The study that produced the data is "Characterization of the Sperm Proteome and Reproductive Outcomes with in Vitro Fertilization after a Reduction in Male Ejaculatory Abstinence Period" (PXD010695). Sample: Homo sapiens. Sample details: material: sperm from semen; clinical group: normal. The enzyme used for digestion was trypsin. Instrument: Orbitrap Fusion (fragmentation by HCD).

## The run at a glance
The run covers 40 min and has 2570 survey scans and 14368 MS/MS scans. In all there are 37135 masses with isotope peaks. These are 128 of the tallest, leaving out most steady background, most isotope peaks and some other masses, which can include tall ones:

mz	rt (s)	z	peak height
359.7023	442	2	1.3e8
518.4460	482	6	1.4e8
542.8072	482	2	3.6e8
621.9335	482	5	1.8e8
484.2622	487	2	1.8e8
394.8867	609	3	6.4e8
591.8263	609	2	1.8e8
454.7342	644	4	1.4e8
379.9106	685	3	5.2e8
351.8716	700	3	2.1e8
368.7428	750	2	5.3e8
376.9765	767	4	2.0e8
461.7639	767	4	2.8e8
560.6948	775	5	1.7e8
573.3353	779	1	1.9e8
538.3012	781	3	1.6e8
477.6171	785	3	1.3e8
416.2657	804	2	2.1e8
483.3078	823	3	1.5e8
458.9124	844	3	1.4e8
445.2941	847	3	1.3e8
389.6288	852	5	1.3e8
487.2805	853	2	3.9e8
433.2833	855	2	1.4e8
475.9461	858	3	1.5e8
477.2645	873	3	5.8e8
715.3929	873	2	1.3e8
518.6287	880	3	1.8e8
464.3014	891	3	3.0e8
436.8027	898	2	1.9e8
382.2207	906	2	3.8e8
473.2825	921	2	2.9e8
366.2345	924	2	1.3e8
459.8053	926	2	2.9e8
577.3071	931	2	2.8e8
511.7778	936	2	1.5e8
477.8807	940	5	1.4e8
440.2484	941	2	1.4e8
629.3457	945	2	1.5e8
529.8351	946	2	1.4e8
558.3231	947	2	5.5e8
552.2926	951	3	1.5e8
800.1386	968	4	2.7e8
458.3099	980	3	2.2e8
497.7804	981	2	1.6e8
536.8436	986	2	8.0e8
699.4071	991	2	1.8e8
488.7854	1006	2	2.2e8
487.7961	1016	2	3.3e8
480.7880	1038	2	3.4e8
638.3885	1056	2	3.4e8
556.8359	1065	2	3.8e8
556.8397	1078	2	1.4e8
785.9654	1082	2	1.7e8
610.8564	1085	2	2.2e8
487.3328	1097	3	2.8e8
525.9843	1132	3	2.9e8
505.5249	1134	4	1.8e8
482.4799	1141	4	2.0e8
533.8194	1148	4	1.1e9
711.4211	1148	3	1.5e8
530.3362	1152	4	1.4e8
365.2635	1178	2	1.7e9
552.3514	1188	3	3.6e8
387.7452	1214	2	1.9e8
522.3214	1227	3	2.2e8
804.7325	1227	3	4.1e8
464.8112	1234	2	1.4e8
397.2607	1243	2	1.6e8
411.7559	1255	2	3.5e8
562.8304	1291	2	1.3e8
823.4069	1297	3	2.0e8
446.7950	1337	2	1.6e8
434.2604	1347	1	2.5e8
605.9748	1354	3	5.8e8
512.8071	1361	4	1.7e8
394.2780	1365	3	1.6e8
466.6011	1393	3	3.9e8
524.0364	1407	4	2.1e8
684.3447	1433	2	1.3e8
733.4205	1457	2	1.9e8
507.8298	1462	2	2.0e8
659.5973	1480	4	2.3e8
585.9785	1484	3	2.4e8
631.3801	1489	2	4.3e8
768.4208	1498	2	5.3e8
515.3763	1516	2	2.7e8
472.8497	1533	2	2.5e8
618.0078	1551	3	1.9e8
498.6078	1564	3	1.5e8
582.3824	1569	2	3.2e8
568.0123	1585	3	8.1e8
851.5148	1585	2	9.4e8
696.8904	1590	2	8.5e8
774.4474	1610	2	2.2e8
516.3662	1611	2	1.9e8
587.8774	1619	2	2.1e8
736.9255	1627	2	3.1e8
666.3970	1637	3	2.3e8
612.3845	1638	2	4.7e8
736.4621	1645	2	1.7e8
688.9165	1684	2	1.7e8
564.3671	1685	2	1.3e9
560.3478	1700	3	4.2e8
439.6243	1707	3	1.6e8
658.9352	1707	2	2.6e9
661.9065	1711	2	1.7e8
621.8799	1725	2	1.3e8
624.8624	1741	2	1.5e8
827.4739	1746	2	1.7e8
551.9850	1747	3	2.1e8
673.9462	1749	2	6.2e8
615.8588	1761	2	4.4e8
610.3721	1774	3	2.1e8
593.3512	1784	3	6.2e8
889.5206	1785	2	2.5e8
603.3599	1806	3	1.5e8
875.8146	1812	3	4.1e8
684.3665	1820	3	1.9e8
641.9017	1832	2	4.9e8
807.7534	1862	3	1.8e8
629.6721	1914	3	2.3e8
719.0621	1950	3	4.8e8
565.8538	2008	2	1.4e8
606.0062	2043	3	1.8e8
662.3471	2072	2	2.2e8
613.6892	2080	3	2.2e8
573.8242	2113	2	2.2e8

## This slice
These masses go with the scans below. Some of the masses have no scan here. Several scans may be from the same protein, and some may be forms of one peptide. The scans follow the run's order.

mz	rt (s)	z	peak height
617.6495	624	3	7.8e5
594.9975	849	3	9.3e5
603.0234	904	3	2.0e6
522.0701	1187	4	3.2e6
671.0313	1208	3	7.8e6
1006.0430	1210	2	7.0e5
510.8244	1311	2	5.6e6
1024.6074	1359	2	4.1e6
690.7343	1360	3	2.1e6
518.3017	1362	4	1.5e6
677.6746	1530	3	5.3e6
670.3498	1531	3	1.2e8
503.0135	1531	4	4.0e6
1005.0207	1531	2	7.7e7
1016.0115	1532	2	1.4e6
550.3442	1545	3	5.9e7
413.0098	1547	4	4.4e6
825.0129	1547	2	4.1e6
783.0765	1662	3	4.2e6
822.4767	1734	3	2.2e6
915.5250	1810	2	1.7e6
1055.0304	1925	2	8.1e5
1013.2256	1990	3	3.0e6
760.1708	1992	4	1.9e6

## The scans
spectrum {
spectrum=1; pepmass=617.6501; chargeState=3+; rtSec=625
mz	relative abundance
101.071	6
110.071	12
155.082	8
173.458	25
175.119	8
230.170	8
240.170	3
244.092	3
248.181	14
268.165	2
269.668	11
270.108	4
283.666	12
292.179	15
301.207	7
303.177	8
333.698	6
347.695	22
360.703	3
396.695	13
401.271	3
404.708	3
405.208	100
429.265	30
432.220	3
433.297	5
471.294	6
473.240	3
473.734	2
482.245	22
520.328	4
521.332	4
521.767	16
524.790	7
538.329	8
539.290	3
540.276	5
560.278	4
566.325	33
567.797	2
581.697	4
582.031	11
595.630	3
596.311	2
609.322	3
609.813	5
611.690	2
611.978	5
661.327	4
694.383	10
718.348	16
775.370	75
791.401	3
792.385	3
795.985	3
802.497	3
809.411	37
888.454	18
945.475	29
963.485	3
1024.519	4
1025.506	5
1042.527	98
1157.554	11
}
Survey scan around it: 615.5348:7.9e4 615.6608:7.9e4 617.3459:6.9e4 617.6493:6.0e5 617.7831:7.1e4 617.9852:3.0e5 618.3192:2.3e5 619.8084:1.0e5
Top candidate: (tmt)-AQHQDPGLGGTQEGAR
Probability correct: 99%
Runners-up: none
From: DnaJ homolog subfamily B member 2 (DNAJB2, P25686)
What each peak is:
- b5^2+, 405.208
- y11, 1042.527
- y8, 775.370
- b5, 809.411
- b3, 566.325
- b2, 429.265
- y10, 945.475
- b4^2+, 347.695
- b7^2+, 482.245
- y9, 888.454
- y11^2+, 521.767
- y7, 718.348
- b5-17^2+, 396.695
- Imm-H, 110.071
- b3^2+, 283.666
- y12, 1157.554
- b4, 694.383
- internal-PG, 155.082
- intact tag, 230.170
- y3, 303.177
- y1, 175.119
- a3, 538.329
- b1, 301.207
- Imm-Q, 101.071
- precursor-17^3+, 611.978
- y11-17, 1025.506
- y6, 661.327
- y5, 560.278
- internal-DPG, 270.108
- y11-18, 1024.519
- internal-QD, 244.092
- y10^2+, 473.240
- y4, 432.220
- a2, 401.271
- b5-18, 791.401
- b5-17, 792.385
- b7, 963.485
- b7-17^2+, 473.734
- internal-PGL, 268.165

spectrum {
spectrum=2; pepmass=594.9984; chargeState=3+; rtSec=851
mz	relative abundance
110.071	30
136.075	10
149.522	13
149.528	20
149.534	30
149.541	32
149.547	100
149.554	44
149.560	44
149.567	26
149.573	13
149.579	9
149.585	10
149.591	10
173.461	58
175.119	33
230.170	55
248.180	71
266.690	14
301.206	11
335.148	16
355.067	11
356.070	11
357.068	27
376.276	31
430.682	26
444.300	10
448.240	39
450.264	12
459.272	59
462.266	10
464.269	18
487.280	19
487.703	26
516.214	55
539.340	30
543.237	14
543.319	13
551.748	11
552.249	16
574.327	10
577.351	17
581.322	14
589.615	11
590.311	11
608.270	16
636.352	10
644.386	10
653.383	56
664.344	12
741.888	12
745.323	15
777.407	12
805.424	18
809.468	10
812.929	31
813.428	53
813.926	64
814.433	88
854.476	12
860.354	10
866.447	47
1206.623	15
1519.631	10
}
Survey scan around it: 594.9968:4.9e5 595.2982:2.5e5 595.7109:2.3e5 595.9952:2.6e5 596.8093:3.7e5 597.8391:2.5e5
Top candidate: (tmt)-AYISSDQQEK(tmt)R
Probability correct: 99%
Runners-up: none
From: Intraflagellar transport protein 81 homolog (IFT81, Q8WYA0)
What each peak is:
- y5^2+, 459.272
- intact tag, 230.170
- b6, 866.447
- y1, 175.119
- b2, 464.269
- b3, 577.351
- y8, 1206.623
- y2^2+, 266.690
- y5-18^2+, 450.264
- y10^2+, 741.888
- b1, 301.206
- Imm-Y, 136.075
- y3-17, 644.386

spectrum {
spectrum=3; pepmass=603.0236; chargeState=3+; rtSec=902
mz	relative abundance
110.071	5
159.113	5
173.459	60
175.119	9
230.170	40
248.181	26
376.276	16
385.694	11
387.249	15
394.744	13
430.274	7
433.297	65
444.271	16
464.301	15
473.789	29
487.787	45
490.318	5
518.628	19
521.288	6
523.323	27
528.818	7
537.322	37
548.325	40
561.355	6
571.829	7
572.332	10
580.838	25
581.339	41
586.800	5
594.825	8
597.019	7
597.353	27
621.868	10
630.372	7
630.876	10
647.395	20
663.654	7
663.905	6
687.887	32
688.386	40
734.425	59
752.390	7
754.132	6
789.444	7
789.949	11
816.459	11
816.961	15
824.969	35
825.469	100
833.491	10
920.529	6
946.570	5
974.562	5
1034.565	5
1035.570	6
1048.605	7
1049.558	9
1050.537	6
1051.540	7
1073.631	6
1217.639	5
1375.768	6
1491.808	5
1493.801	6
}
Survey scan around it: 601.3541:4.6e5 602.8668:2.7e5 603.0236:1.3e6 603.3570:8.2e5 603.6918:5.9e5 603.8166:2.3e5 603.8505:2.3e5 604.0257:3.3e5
Top candidate: (tmt)-K(tmt)GENSVSVDGK(tmt)
Probability correct: 99%
Runners-up: none
From: AP-3 complex subunit delta-1 (AP3D1, O14617)
What each peak is:
- y2, 433.297
- y5, 734.425
- b5^2+, 487.787
- b9^2+ 13C, 688.386
- intact tag, 230.170
- y3, 548.325
- b6^2+, 537.322
- b9^2+, 687.887
- precursor-17^3+, 597.353
- b7^2+, 580.838
- y4, 647.395
- y1, 376.276
- b4^2+, 444.271
- b3^2+, 387.249
- y6-17, 816.459
- b8^2+ 13C, 630.876
- y6, 833.491
- precursor-18^3+, 597.019
- b8^2+, 630.372
- b7-18^2+, 571.829
- y8 13C, 1035.570
- b6, 1073.631
- y7, 920.529
- b5, 974.562
- a5, 946.570
- y8, 1034.565

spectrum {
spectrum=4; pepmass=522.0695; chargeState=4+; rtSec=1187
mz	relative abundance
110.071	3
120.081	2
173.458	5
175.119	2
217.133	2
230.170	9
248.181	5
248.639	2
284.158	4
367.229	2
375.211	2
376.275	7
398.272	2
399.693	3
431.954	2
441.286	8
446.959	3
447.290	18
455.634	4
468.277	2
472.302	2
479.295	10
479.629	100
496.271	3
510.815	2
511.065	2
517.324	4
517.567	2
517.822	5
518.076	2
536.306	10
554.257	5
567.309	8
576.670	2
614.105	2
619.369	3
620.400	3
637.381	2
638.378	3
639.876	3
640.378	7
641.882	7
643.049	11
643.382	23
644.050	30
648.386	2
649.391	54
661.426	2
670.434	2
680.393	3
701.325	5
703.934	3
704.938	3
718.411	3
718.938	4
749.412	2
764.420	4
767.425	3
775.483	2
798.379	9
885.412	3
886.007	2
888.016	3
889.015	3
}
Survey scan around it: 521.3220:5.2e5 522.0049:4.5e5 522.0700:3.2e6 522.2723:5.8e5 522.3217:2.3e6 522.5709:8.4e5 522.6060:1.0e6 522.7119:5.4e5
Top candidate: (tmt)-K(tmt)TK(tmt)FEN(deam)LC(cam)K(tmt)
Probability correct: 95%
Runners-up: none
From: Heat shock protein HSP 90-alpha (HSP90AA1, P07900) (or a close relative)
What each peak is:
- b6^3+, 479.629
- y3, 649.391
- y2, 536.306
- intact tag, 230.170
- b5^3+, 441.286
- y1, 376.275
- precursor-18^4+ 13C, 517.822
- y4, 764.420
- b7^3+, 517.324
- b6^2+, 718.938
- b5^2+, 661.426
- precursor-18^4+, 517.567
- b7^2+, 775.483
- Imm-F, 120.081
- b4^3+, 398.272
- precursor-18^4+ 13C2, 518.076

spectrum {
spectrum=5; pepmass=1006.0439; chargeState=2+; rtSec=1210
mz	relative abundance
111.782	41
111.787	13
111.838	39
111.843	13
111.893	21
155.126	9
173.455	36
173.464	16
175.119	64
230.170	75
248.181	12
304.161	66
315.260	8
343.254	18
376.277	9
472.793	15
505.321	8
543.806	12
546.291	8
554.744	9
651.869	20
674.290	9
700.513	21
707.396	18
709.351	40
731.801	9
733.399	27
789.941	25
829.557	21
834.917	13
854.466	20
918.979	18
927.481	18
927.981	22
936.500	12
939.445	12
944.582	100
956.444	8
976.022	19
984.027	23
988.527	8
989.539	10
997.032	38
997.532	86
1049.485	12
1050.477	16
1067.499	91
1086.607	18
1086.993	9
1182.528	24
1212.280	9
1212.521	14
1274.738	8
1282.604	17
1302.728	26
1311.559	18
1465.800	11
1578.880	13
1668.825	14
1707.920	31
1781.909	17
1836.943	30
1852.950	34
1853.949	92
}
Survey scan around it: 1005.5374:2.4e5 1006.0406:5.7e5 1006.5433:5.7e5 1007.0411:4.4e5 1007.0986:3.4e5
Top candidate: (tmt)-LK(tmt)EDQTEYLEER
Probability correct: 99%
Runners-up: none
From: Heat shock protein HSP 90-alpha (HSP90AA1, P07900) (or a close relative)
What each peak is:
- b4, 944.582
- y8, 1067.499
- precursor-17^2+, 997.532
- intact tag, 230.170
- y2, 304.161
- y1, 175.119
- y5, 709.351
- precursor-18^2+, 997.032
- b10, 1707.920
- b8^2+, 733.399
- b7, 1302.728
- b9^2+, 789.941
- y9, 1182.528
- b2, 700.513
- b3, 829.557
- b7^2+, 651.869
- b10^2+, 854.466
- y10, 1311.559
- b11^2+, 918.979
- b1, 343.254
- y8-17, 1050.477
- y11, 1668.825
- y11^2+, 834.917
- b9, 1578.880
- y7, 939.445
- y8-18, 1049.485
- b8, 1465.800
- a1, 315.260
- a7, 1274.738
- y4, 546.291

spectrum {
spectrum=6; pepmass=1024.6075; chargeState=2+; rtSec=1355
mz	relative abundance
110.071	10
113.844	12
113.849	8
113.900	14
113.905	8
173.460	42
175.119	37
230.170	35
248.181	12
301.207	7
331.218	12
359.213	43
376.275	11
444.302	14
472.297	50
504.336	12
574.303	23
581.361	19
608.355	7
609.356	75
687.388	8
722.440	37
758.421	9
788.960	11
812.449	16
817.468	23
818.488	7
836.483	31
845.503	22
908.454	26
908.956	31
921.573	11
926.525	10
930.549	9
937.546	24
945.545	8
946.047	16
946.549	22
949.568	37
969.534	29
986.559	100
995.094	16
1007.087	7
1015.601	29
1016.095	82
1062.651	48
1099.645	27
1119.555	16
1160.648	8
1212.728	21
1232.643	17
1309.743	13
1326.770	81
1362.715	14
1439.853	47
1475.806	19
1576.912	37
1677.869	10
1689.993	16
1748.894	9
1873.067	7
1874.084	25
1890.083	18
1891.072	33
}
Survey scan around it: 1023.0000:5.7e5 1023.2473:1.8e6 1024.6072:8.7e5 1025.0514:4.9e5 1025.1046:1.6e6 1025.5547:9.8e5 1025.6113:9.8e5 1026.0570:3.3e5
Top candidate: (tmt)-ELHINLIPNK(tmt)QDR
Probability correct: 99%
Runners-up: none
From: Heat shock protein HSP 90-alpha (HSP90AA1, P07900)
What each peak is:
- y6, 986.559
- precursor-17^2+, 1016.095
- y9, 1326.770
- b3, 609.356
- b2, 472.297
- b7, 1062.651
- y10, 1439.853
- b1, 359.213
- y1, 175.119
- y11, 1576.912
- b4, 722.440
- b6, 949.568
- intact tag, 230.170
- b5, 836.483
- precursor-18^2+, 1015.601
- y6-17, 969.534
- y7, 1099.645
- b12, 1874.084
- b12^2+, 937.546
- y12^2+, 845.503
- y8, 1212.728
- a3, 581.361
- y12, 1689.993
- internal-PNK(tmt)QD, 812.449
- a2, 444.302
- y9-17, 1309.743
- a1, 331.218
- y11^2+, 788.960
- a6, 921.573
- Imm-H, 110.071
Further peaks fit a co-eluting peptide: (tmt)-AASDIAMTELPPTHPIR (2+, m/z 1025.06): b4 574.303, b5 687.388, b6 758.421, y7 817.468, y8 930.549, b9 1119.555, y10 1160.648, b10 1232.643, y12 1362.715, y13 1475.806, y15 1677.869, y16 1748.894

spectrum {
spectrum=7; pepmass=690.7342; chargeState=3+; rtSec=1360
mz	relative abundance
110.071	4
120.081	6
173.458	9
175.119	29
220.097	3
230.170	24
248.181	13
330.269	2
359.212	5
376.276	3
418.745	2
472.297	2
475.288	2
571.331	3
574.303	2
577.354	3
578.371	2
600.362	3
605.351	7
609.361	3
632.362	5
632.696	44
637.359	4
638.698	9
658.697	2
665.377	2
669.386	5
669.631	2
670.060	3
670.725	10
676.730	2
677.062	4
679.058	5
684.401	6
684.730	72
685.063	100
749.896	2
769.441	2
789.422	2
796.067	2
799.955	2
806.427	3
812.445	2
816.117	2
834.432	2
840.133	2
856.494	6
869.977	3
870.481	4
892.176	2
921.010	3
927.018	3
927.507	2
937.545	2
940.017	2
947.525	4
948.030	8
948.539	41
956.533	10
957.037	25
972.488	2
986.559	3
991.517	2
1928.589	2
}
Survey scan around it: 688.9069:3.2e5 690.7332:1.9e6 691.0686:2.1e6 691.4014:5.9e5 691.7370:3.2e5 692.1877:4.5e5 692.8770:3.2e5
Against scan 6, this peptide measures about 21.98 Da heavier. Shared peaks include scan 6's b1, b2, b3 and y1. Moved by the same mass, divided by the ion's charge: scan 6's b12^2+ to 948.539, y11^2+ to 799.955, y12^2+ to 856.494.
Top candidate: (tmt)-ELHINLIPNK(tmt)QDR + a sodium ion in place of a proton (+21.982 Da) (site open)
Probability correct: 90%
Runners-up: none
From: Heat shock protein HSP 90-alpha (HSP90AA1, P07900)
What each peak is:
- precursor-17^3+, 685.063
- precursor-18^3+, 684.730
- b12^2+, 948.539
- y1, 175.119
- intact tag, 230.170
- y12^2+, 856.494
- b1, 359.212
- Imm-H, 110.071
- b3, 609.361
- y12^3+, 571.331
- b5^2+, 418.745
- internal-PNK(tmt)QD(na), 834.432
- b6^2+, 475.288
- b12-17^2+, 940.017
- y11^2+, 799.955
- b2, 472.297
- y6-17, 991.517

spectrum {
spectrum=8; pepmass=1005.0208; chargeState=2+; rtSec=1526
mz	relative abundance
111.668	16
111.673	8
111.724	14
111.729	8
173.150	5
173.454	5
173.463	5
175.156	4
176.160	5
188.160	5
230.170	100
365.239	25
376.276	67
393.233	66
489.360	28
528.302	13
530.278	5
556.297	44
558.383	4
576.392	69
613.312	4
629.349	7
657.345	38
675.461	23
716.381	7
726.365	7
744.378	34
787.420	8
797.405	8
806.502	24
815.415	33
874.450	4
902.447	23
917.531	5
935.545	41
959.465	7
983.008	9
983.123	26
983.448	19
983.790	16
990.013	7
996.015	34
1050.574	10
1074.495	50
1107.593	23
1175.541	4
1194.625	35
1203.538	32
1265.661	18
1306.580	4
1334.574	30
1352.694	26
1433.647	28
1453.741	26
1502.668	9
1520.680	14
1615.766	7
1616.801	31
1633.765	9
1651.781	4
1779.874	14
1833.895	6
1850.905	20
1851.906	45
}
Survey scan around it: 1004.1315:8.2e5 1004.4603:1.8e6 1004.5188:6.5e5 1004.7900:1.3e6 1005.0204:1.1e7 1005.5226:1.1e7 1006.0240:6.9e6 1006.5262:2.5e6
Top candidate: (tmt)-YYTSASGDEMVSLK(tmt)
Probability correct: 99%
Runners-up: none
From: Heat shock protein HSP 90-alpha (HSP90AA1, P07900)
What each peak is:
- intact tag, 230.170
- y3, 576.392
- y1, 376.276
- b1, 393.233
- b8, 1074.495
- b2, 556.297
- y6, 935.545
- b3, 657.345
- y9, 1194.625
- precursor-18^2+, 996.015
- b4, 744.378
- b5, 815.415
- b9, 1203.538
- y13, 1616.801
- b10, 1334.574
- b11, 1433.647
- y2, 489.360
- y12, 1453.741
- y11, 1352.694
- a1, 365.239
- y5, 806.502
- y4, 675.461
- y8, 1107.593
- b6, 902.447
- y10, 1265.661
- b12, 1520.680
- a2, 528.302
- y7, 1050.574
- b12-18, 1502.668
- b13, 1633.765
- a5, 787.420
- b5-18, 797.405
- b7, 959.465
- b4-18, 726.365
- a3, 629.349
- a4, 716.381
- b13-18, 1615.766
- y6-18, 917.531
- a10, 1306.580
- a9, 1175.541
- y3-18, 558.383
- a6, 874.450

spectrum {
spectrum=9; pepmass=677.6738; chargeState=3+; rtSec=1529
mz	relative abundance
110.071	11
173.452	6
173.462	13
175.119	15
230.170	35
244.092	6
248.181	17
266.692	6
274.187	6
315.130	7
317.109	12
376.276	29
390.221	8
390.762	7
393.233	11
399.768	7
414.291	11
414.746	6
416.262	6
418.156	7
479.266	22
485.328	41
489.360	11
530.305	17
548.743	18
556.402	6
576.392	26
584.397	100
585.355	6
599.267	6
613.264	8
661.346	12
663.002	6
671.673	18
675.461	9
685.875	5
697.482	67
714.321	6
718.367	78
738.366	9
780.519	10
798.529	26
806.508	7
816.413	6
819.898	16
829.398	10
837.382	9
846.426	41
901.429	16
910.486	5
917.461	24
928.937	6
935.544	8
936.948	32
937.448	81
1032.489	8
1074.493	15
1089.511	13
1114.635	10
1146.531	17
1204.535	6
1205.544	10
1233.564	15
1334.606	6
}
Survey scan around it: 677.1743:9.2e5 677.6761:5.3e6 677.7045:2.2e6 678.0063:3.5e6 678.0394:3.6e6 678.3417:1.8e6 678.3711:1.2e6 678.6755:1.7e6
Against scan 8, this peptide measures about 21.97 Da heavier. Recurring here: scan 8's b1, b8, y1, y2, y3, y4 and y5.
Top candidate: (tmt)-YYTSASGDEMVSLK(tmt) with a sodium ion in place of a proton (+21.982 Da) (unlocalised)
Probability correct: 90%
Runners-up: none
From: Heat shock protein HSP 90-alpha (HSP90AA1, P07900)
What each peak is:
- intact tag, 230.170
- y1, 376.276
- y3, 576.392
- y6^2+, 479.266
- precursor-18^3+, 671.673
- y13^2+, 819.898
- b8, 1074.493
- y2, 489.360
- b1, 393.233
- y4, 675.461
- y12^2+, 738.366
- y5, 806.508

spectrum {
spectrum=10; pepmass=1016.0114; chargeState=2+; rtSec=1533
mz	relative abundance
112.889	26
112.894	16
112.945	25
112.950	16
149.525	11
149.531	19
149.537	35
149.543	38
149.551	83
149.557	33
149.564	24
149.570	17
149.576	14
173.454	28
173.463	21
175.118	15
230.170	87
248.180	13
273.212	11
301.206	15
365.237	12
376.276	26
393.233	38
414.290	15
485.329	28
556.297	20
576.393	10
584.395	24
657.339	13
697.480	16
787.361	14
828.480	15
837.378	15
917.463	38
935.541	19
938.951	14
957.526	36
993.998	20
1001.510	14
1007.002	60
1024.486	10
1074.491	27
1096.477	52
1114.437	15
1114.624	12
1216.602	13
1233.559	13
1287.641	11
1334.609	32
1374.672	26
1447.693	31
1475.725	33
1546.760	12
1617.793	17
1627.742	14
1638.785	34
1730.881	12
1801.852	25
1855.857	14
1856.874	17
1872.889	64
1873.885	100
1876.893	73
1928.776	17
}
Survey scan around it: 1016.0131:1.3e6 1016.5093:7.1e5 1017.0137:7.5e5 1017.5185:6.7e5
Same neutral mass as scan 9, at another charge and at about the same time. A modification may sit on another residue here, which would move the fragments between the two sites. The peaks in common include scan 9's b1, y1 and y3.
Top candidate: (tmt)-YYTSASGDEMVSLK(tmt) plus a sodium ion in place of a proton (+21.982 Da), site not determined
Probability correct: 90%
Runners-up: none
From: Heat shock protein HSP 90-alpha (HSP90AA1, P07900)
What each peak is:
- intact tag, 230.170
- precursor-18^2+, 1007.002
- b8, 1096.477
- b1, 393.233
- y13, 1638.785
- y12, 1475.725
- y1, 376.276
- y11, 1374.672
- b2, 556.297
- y6, 935.541
- y9, 1216.602
- b3, 657.339
- a1, 365.237
- y10, 1287.641
- y3, 576.393

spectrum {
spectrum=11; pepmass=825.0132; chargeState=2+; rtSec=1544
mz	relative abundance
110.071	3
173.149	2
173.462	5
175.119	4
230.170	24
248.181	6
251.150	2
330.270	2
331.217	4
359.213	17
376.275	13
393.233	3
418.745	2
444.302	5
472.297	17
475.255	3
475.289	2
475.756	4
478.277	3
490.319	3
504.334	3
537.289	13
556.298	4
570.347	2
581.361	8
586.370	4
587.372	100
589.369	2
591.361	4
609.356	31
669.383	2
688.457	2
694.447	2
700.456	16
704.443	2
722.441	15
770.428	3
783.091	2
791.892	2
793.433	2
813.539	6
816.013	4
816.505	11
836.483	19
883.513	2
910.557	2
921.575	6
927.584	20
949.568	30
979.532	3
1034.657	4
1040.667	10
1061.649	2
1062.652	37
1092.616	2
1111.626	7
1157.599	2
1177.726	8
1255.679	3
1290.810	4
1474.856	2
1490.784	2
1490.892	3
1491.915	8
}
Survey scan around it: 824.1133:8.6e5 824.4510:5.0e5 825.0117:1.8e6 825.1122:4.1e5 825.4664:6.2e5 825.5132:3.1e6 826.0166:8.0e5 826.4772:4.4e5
Against scan 6, the neutral mass is about 399.19 Da lighter. The peaks in common include scan 6's b1, b2, b3, b4, b5, b6 and b7. Moved by the same mass: that scan's y6 to 587.372 (y3 here), y7 to 700.456 (y4 here), y8 to 813.539 (y5 here), y9 to 927.584 (y6 here), y10 to 1040.667 (y7 here).
Top candidate: (tmt)-ELHINLIPNK(tmt)
Probability correct: 99%
Runners-up: none
From: Heat shock protein HSP 90-alpha (HSP90AA1, P07900) (or a close relative)
What each peak is:
- y3, 587.372
- b7, 1062.652
- b3, 609.356
- b6, 949.568
- intact tag, 230.170
- y6, 927.584
- b5, 836.483
- b2, 472.297
- b1, 359.213
- y4, 700.456
- b4, 722.441
- y1, 376.275
- precursor-17^2+, 816.505
- y7, 1040.667
- y8, 1177.726
- a3, 581.361
- a6, 921.575
- y5, 813.539
- a2, 444.302
- a1, 331.217
- a7, 1034.657
- y9, 1290.810
- precursor-18^2+, 816.013
- internal-LHIN, 478.277
- y2, 490.319
- Imm-H, 110.071
- b5^2+, 418.745
- internal-LH, 251.150
- y6-17, 910.557
- y3-17, 570.347
- b6^2+, 475.289
- a4, 694.447
- y8^2+, 589.369

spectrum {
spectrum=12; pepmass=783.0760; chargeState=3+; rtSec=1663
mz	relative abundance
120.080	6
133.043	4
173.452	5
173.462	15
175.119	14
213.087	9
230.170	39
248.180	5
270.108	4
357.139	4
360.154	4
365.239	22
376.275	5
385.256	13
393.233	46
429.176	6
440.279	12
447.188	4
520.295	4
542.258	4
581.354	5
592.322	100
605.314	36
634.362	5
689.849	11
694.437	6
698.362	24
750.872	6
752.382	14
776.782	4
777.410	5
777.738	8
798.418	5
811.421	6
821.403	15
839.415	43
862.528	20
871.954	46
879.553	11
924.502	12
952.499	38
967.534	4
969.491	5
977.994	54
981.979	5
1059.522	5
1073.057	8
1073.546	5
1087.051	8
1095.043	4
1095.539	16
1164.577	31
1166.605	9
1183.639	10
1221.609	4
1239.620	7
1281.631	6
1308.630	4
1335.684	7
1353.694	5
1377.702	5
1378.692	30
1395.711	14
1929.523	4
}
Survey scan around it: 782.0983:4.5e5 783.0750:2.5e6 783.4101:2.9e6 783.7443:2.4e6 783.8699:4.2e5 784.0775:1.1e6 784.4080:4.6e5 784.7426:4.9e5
Top candidate: (tmt)-YPDFSIPDGSC(cam)PALGRPLR
Probability correct: 99%
Runners-up: none
From: Sperm-associated microtubule inner protein 5 (SPMIP5, Q8WW14)
What each peak is:
- y11^2+, 592.322
- y18^2+, 977.994
- y16^2+, 871.954
- b1, 393.233
- b5, 839.415
- intact tag, 230.170
- b6, 952.499
- b3, 605.314
- b8, 1164.577
- y13-17, 1378.692
- y13^2+, 698.362
- a1, 365.239
- y8-17, 862.528
- b5-18, 821.403
- y1, 175.119
- b4, 752.382
- y13, 1395.711
- y3, 385.256
- y8^2+, 440.279
- a6, 924.502
- y8, 879.553
- y13-17^2+, 689.849
- y11, 1183.639
- y11-17, 1166.605
- internal-PD, 213.087
- b18^2+, 1087.051
- y6-17, 694.437
- Imm-F, 120.080
- a5, 811.421
- y12-17, 1281.631
- y13-18, 1377.702
- b16^2+, 981.979
- y5-17, 581.354
- y15^2+, 798.418
- internal-PDF, 360.154
- internal-PDG, 270.108
- Imm-C(cam), 133.043
- b10, 1308.630
- internal-PDFS, 447.188
- y9^2+, 520.295
- internal-PDGS, 357.139
- b9, 1221.609

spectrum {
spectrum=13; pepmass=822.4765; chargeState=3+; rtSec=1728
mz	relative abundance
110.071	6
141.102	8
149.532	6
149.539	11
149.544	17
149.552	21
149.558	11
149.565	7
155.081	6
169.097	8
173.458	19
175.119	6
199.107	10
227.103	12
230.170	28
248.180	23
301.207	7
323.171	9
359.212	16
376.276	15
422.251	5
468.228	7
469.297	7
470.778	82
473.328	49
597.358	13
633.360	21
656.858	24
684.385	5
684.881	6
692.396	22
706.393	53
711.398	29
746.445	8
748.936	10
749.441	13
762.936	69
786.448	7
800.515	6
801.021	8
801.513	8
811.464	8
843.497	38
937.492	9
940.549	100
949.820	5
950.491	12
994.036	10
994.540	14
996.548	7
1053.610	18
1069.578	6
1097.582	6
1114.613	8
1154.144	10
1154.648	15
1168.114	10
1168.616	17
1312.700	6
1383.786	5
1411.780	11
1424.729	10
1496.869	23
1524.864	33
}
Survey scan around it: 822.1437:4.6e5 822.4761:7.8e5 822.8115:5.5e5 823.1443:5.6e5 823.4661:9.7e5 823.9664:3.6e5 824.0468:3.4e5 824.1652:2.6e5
Top candidate: (tmt)-EPERYPLPTVLPPLC(cam)PK(tmt) with an M+1 precursor
Probability correct: 99%
Runners-up: none
From: Ciliary microtubule inner protein 2C (CIMIP2C, A6NJV1)
What each peak is:
- y6, 940.549
- y6^2+, 470.778
- b11^2+, 762.936
- b10^2+, 706.393
- y2, 473.328
- y5, 843.497
- b11, 1524.864
- intact tag, 230.170
- b9^2+, 656.858
- a11, 1496.869
- y3, 633.360
- y16^2+, 1053.610
- b1, 359.212
- y1, 376.276
- internal-PE, 227.103
- b10, 1411.780
- internal-PT, 199.107
- y4, 746.445
- b7, 1114.613
- b12^2+, 811.464
- internal-PPLC(cam), 468.228
- b15^2+, 996.548
- b7-17, 1097.582
- b9, 1312.700
- y5^2+, 422.251
- a10, 1383.786

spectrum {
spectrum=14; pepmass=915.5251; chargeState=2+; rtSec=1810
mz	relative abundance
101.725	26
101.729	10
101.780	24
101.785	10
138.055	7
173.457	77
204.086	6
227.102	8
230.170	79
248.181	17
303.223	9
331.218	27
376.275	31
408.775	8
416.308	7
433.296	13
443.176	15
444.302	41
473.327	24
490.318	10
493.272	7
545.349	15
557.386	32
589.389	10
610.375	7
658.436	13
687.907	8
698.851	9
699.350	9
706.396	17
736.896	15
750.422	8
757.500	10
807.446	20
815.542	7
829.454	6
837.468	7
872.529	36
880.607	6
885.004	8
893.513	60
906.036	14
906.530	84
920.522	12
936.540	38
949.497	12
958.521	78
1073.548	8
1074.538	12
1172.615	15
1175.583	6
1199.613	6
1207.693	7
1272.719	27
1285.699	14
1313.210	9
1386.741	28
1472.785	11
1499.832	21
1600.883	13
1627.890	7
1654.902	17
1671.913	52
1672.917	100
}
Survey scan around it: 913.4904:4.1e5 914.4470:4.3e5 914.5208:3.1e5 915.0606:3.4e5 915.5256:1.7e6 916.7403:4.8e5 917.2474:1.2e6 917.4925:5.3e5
Top candidate: (tmt)-TLTIVDTGIGMTK(tmt) with a sodium ion in place of a proton (+21.982 Da); the site is not settled
Probability correct: 45%
Runners-up: (tmt)-TLTLVDTGIGMTK(tmt) plus a sodium ion in place of a proton (+21.982 Da), site not determined 45%
From: Heat shock protein HSP 90-alpha (HSP90AA1, P07900) (or a close relative)
What each peak is, taking the likeliest candidate:
- intact tag, 230.170
- b2, 444.302
- y7, 936.540
- y1, 376.275
- y11, 1386.741
- b1, 331.218
- y12, 1499.832
- b3, 545.349
- y9, 1172.615
- y10, 1285.699
- b4, 658.436
- b5, 757.500
- a1, 303.223
- y8, 1073.548
- y12^2+, 750.422
- a2, 416.308

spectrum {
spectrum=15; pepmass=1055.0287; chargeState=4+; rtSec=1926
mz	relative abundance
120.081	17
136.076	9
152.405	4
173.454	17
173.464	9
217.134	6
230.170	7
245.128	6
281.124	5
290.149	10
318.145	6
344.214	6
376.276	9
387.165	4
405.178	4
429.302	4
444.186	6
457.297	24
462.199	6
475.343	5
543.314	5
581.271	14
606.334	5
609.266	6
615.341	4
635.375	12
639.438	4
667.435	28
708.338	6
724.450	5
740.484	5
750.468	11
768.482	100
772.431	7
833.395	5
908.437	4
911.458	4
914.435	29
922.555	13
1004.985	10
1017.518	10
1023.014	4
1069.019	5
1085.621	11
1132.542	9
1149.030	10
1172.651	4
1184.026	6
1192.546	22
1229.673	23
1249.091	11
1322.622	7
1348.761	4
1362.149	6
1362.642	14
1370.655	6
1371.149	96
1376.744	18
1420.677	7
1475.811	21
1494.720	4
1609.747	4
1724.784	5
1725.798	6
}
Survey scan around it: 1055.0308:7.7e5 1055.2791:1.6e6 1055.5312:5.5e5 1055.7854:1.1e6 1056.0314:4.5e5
Top candidate: (tmt)-NLPITPGYSGFVPFLSC(cam)QGMSK(tmt)EDDMNHC(cam)VK(tmt) with an M+1 precursor
Probability correct: 99%
Runners-up: none
From: Sperm-associated microtubule inner protein 5 (SPMIP5, Q8WW14)
What each peak is:
- b5, 768.482
- y19^2+, 1371.149
- y19^3+, 914.435
- b4, 667.435
- b2, 457.297
- b10, 1229.673
- y16^2+, 1192.546
- b12, 1475.811
- b11, 1376.744
- Imm-F, 120.081
- y19-17^2+, 1362.642
- b7, 922.555
- y3, 635.375
- y17^2+, 1249.091
- b8, 1085.621
- b5-18, 750.468
- y13^2+, 1004.985
- y15^2+, 1149.030
- y6, 1017.518
- y1, 376.276
- Imm-Y, 136.076
- y7, 1132.542
- y18^2+, 1322.622
- intact tag, 230.170
- y4, 772.431
- y20^2+, 1420.677
- internal-PF, 245.128
- internal-PGY, 318.145
- y16-17^2+, 1184.026
- internal-PF-28, 217.134
- b1, 344.214
- internal-PGYSGF, 609.266
- internal-PGYSG, 462.199
- y19-18^2+, 1362.149
- y14^2+, 1069.019
- a5, 740.484
- y2, 475.343
- internal-PGYS, 405.178
- a4, 639.438
- b9, 1172.651
- a2, 429.302

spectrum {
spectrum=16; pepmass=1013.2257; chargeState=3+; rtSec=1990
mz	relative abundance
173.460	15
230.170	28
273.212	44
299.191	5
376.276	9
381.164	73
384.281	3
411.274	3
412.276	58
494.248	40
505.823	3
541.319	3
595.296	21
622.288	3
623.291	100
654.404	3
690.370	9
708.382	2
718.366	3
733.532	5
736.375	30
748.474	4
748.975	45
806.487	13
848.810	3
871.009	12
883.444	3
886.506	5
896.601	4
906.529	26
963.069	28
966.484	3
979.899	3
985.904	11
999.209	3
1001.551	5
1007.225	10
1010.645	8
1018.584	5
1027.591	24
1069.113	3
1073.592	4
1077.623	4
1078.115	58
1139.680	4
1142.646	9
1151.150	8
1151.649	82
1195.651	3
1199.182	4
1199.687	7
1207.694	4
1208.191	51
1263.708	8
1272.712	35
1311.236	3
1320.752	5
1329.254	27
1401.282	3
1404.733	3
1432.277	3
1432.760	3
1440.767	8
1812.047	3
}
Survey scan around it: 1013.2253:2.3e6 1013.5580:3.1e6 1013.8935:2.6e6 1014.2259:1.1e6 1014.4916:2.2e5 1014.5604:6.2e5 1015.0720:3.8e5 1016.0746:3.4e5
Top candidate: (tmt)-C(triox)LELFTELAEDK(tmt)ENYK(tmt)K(tmt)
Probability correct: 90%
Runners-up: none
From: Heat shock protein HSP 90-alpha (HSP90AA1, P07900)
What each peak is:
- b3, 623.291
- y13^2+, 1151.649
- b1, 381.164
- y12^2+, 1078.115
- y14^2+, 1208.191
- y6^2+, 748.975
- b2, 494.248
- y15^2+, 1272.712
- b4, 736.375
- y10^2+, 963.069
- intact tag, 230.170
- y16^2+, 1329.254
- y9^2+, 906.529
- y11^2+, 1027.591
- a3, 595.296
- y7^2+, 806.487
- y8^2+, 871.009
- precursor-18^3+, 1007.225
- y13-18^2+, 1142.646
- y1, 376.276
- y15-18^2+, 1263.708
- y4, 1010.645
- y14-17^2+, 1199.687
- y16^3+, 886.506
- y11-18^2+, 1018.584
- y2, 733.532
- y16-17^2+, 1320.752
- y5, 1139.680
- y14-18^2+, 1199.182
- y3, 896.601
- y4^2+, 505.823
- y15^3+, 848.810
- b6-18, 966.484
- y12-18^2+, 1069.113
- b5, 883.444
- y9, 1812.047
- b4-18, 718.366
- a4, 708.382

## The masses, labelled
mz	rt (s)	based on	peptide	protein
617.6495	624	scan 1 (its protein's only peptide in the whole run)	(tmt)-AQHQDPGLGGTQEGAR	DNAJB2 (rests on one peptide)
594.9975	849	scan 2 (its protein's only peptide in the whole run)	(tmt)-AYISSDQQEK(tmt)R	IFT81 (rests on one peptide)
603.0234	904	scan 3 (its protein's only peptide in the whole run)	(tmt)-K(tmt)GENSVSVDGK(tmt)	AP3D1 (rests on one peptide)
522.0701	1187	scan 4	(tmt)-K(tmt)TK(tmt)FEN(deam)LC(cam)K(tmt)	HSP90AA1 (or a close relative)
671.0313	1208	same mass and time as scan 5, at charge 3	(tmt)-LK(tmt)EDQTEYLEER	HSP90AA1 (or a close relative)
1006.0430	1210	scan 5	(tmt)-LK(tmt)EDQTEYLEER	HSP90AA1 (or a close relative)
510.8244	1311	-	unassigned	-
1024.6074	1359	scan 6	(tmt)-ELHINLIPNK(tmt)QDR	HSP90AA1
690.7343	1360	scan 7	(tmt)-ELHINLIPNK(tmt)QDR plus a sodium ion in place of a proton (+21.982 Da), site not determined	HSP90AA1
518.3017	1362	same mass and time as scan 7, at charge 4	(tmt)-ELHINLIPNK(tmt)QDR with a sodium ion in place of a proton (+21.982 Da) (unlocalised)	HSP90AA1
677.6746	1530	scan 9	(tmt)-YYTSASGDEMVSLK(tmt) and a sodium ion in place of a proton (+21.982 Da), position not fixed by the fragments	HSP90AA1
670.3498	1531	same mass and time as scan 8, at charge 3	(tmt)-YYTSASGDEMVSLK(tmt)	HSP90AA1
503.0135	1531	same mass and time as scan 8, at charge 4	(tmt)-YYTSASGDEMVSLK(tmt)	HSP90AA1
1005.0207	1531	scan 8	(tmt)-YYTSASGDEMVSLK(tmt)	HSP90AA1
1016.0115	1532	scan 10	(tmt)-YYTSASGDEMVSLK(tmt) + a sodium ion in place of a proton (+21.982 Da) (site open)	HSP90AA1
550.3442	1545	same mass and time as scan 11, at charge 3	(tmt)-ELHINLIPNK(tmt)	HSP90AA1 (or a close relative)
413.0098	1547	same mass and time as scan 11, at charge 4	(tmt)-ELHINLIPNK(tmt)	HSP90AA1 (or a close relative)
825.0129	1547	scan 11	(tmt)-ELHINLIPNK(tmt)	HSP90AA1 (or a close relative)
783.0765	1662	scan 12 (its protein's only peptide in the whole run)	(tmt)-YPDFSIPDGSC(cam)PALGRPLR	SPMIP5 (rests on one peptide)
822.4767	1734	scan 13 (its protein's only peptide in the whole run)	(tmt)-EPERYPLPTVLPPLC(cam)PK(tmt) with an M+1 precursor	CIMIP2C (rests on one peptide)
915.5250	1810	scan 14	(tmt)-TLTIVDTGIGMTK(tmt) plus a sodium ion in place of a proton (+21.982 Da), site not determined (I or L uncertain)	HSP90AA1 (or a close relative)
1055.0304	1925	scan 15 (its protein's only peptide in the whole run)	(tmt)-NLPITPGYSGFVPFLSC(cam)QGMSK(tmt)EDDMNHC(cam)VK(tmt) with an M+1 precursor	SPMIP5 (rests on one peptide)
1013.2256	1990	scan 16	(tmt)-C(triox)LELFTELAEDK(tmt)ENYK(tmt)K(tmt)	HSP90AA1
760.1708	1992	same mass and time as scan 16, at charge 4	(tmt)-C(triox)LELFTELAEDK(tmt)ENYK(tmt)K(tmt)	HSP90AA1

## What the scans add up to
- Scans 4, 5, 6, 7, 8, 9, 10, 11, 14 and 16: 7 peptides of Heat shock protein HSP 90-alpha (HSP90AA1, P07900). These scans cover residues 75-100, 190-201, 420-436, 465-478 and 565-573 of its 732 residues. 4 of the peptides could also come from a close relative.
- Scans 12 and 15: 2 peptides of Sperm-associated microtubule inner protein 5 (SPMIP5, Q8WW14). These scans cover residues 10-40 and 180-198 of its 234 residues.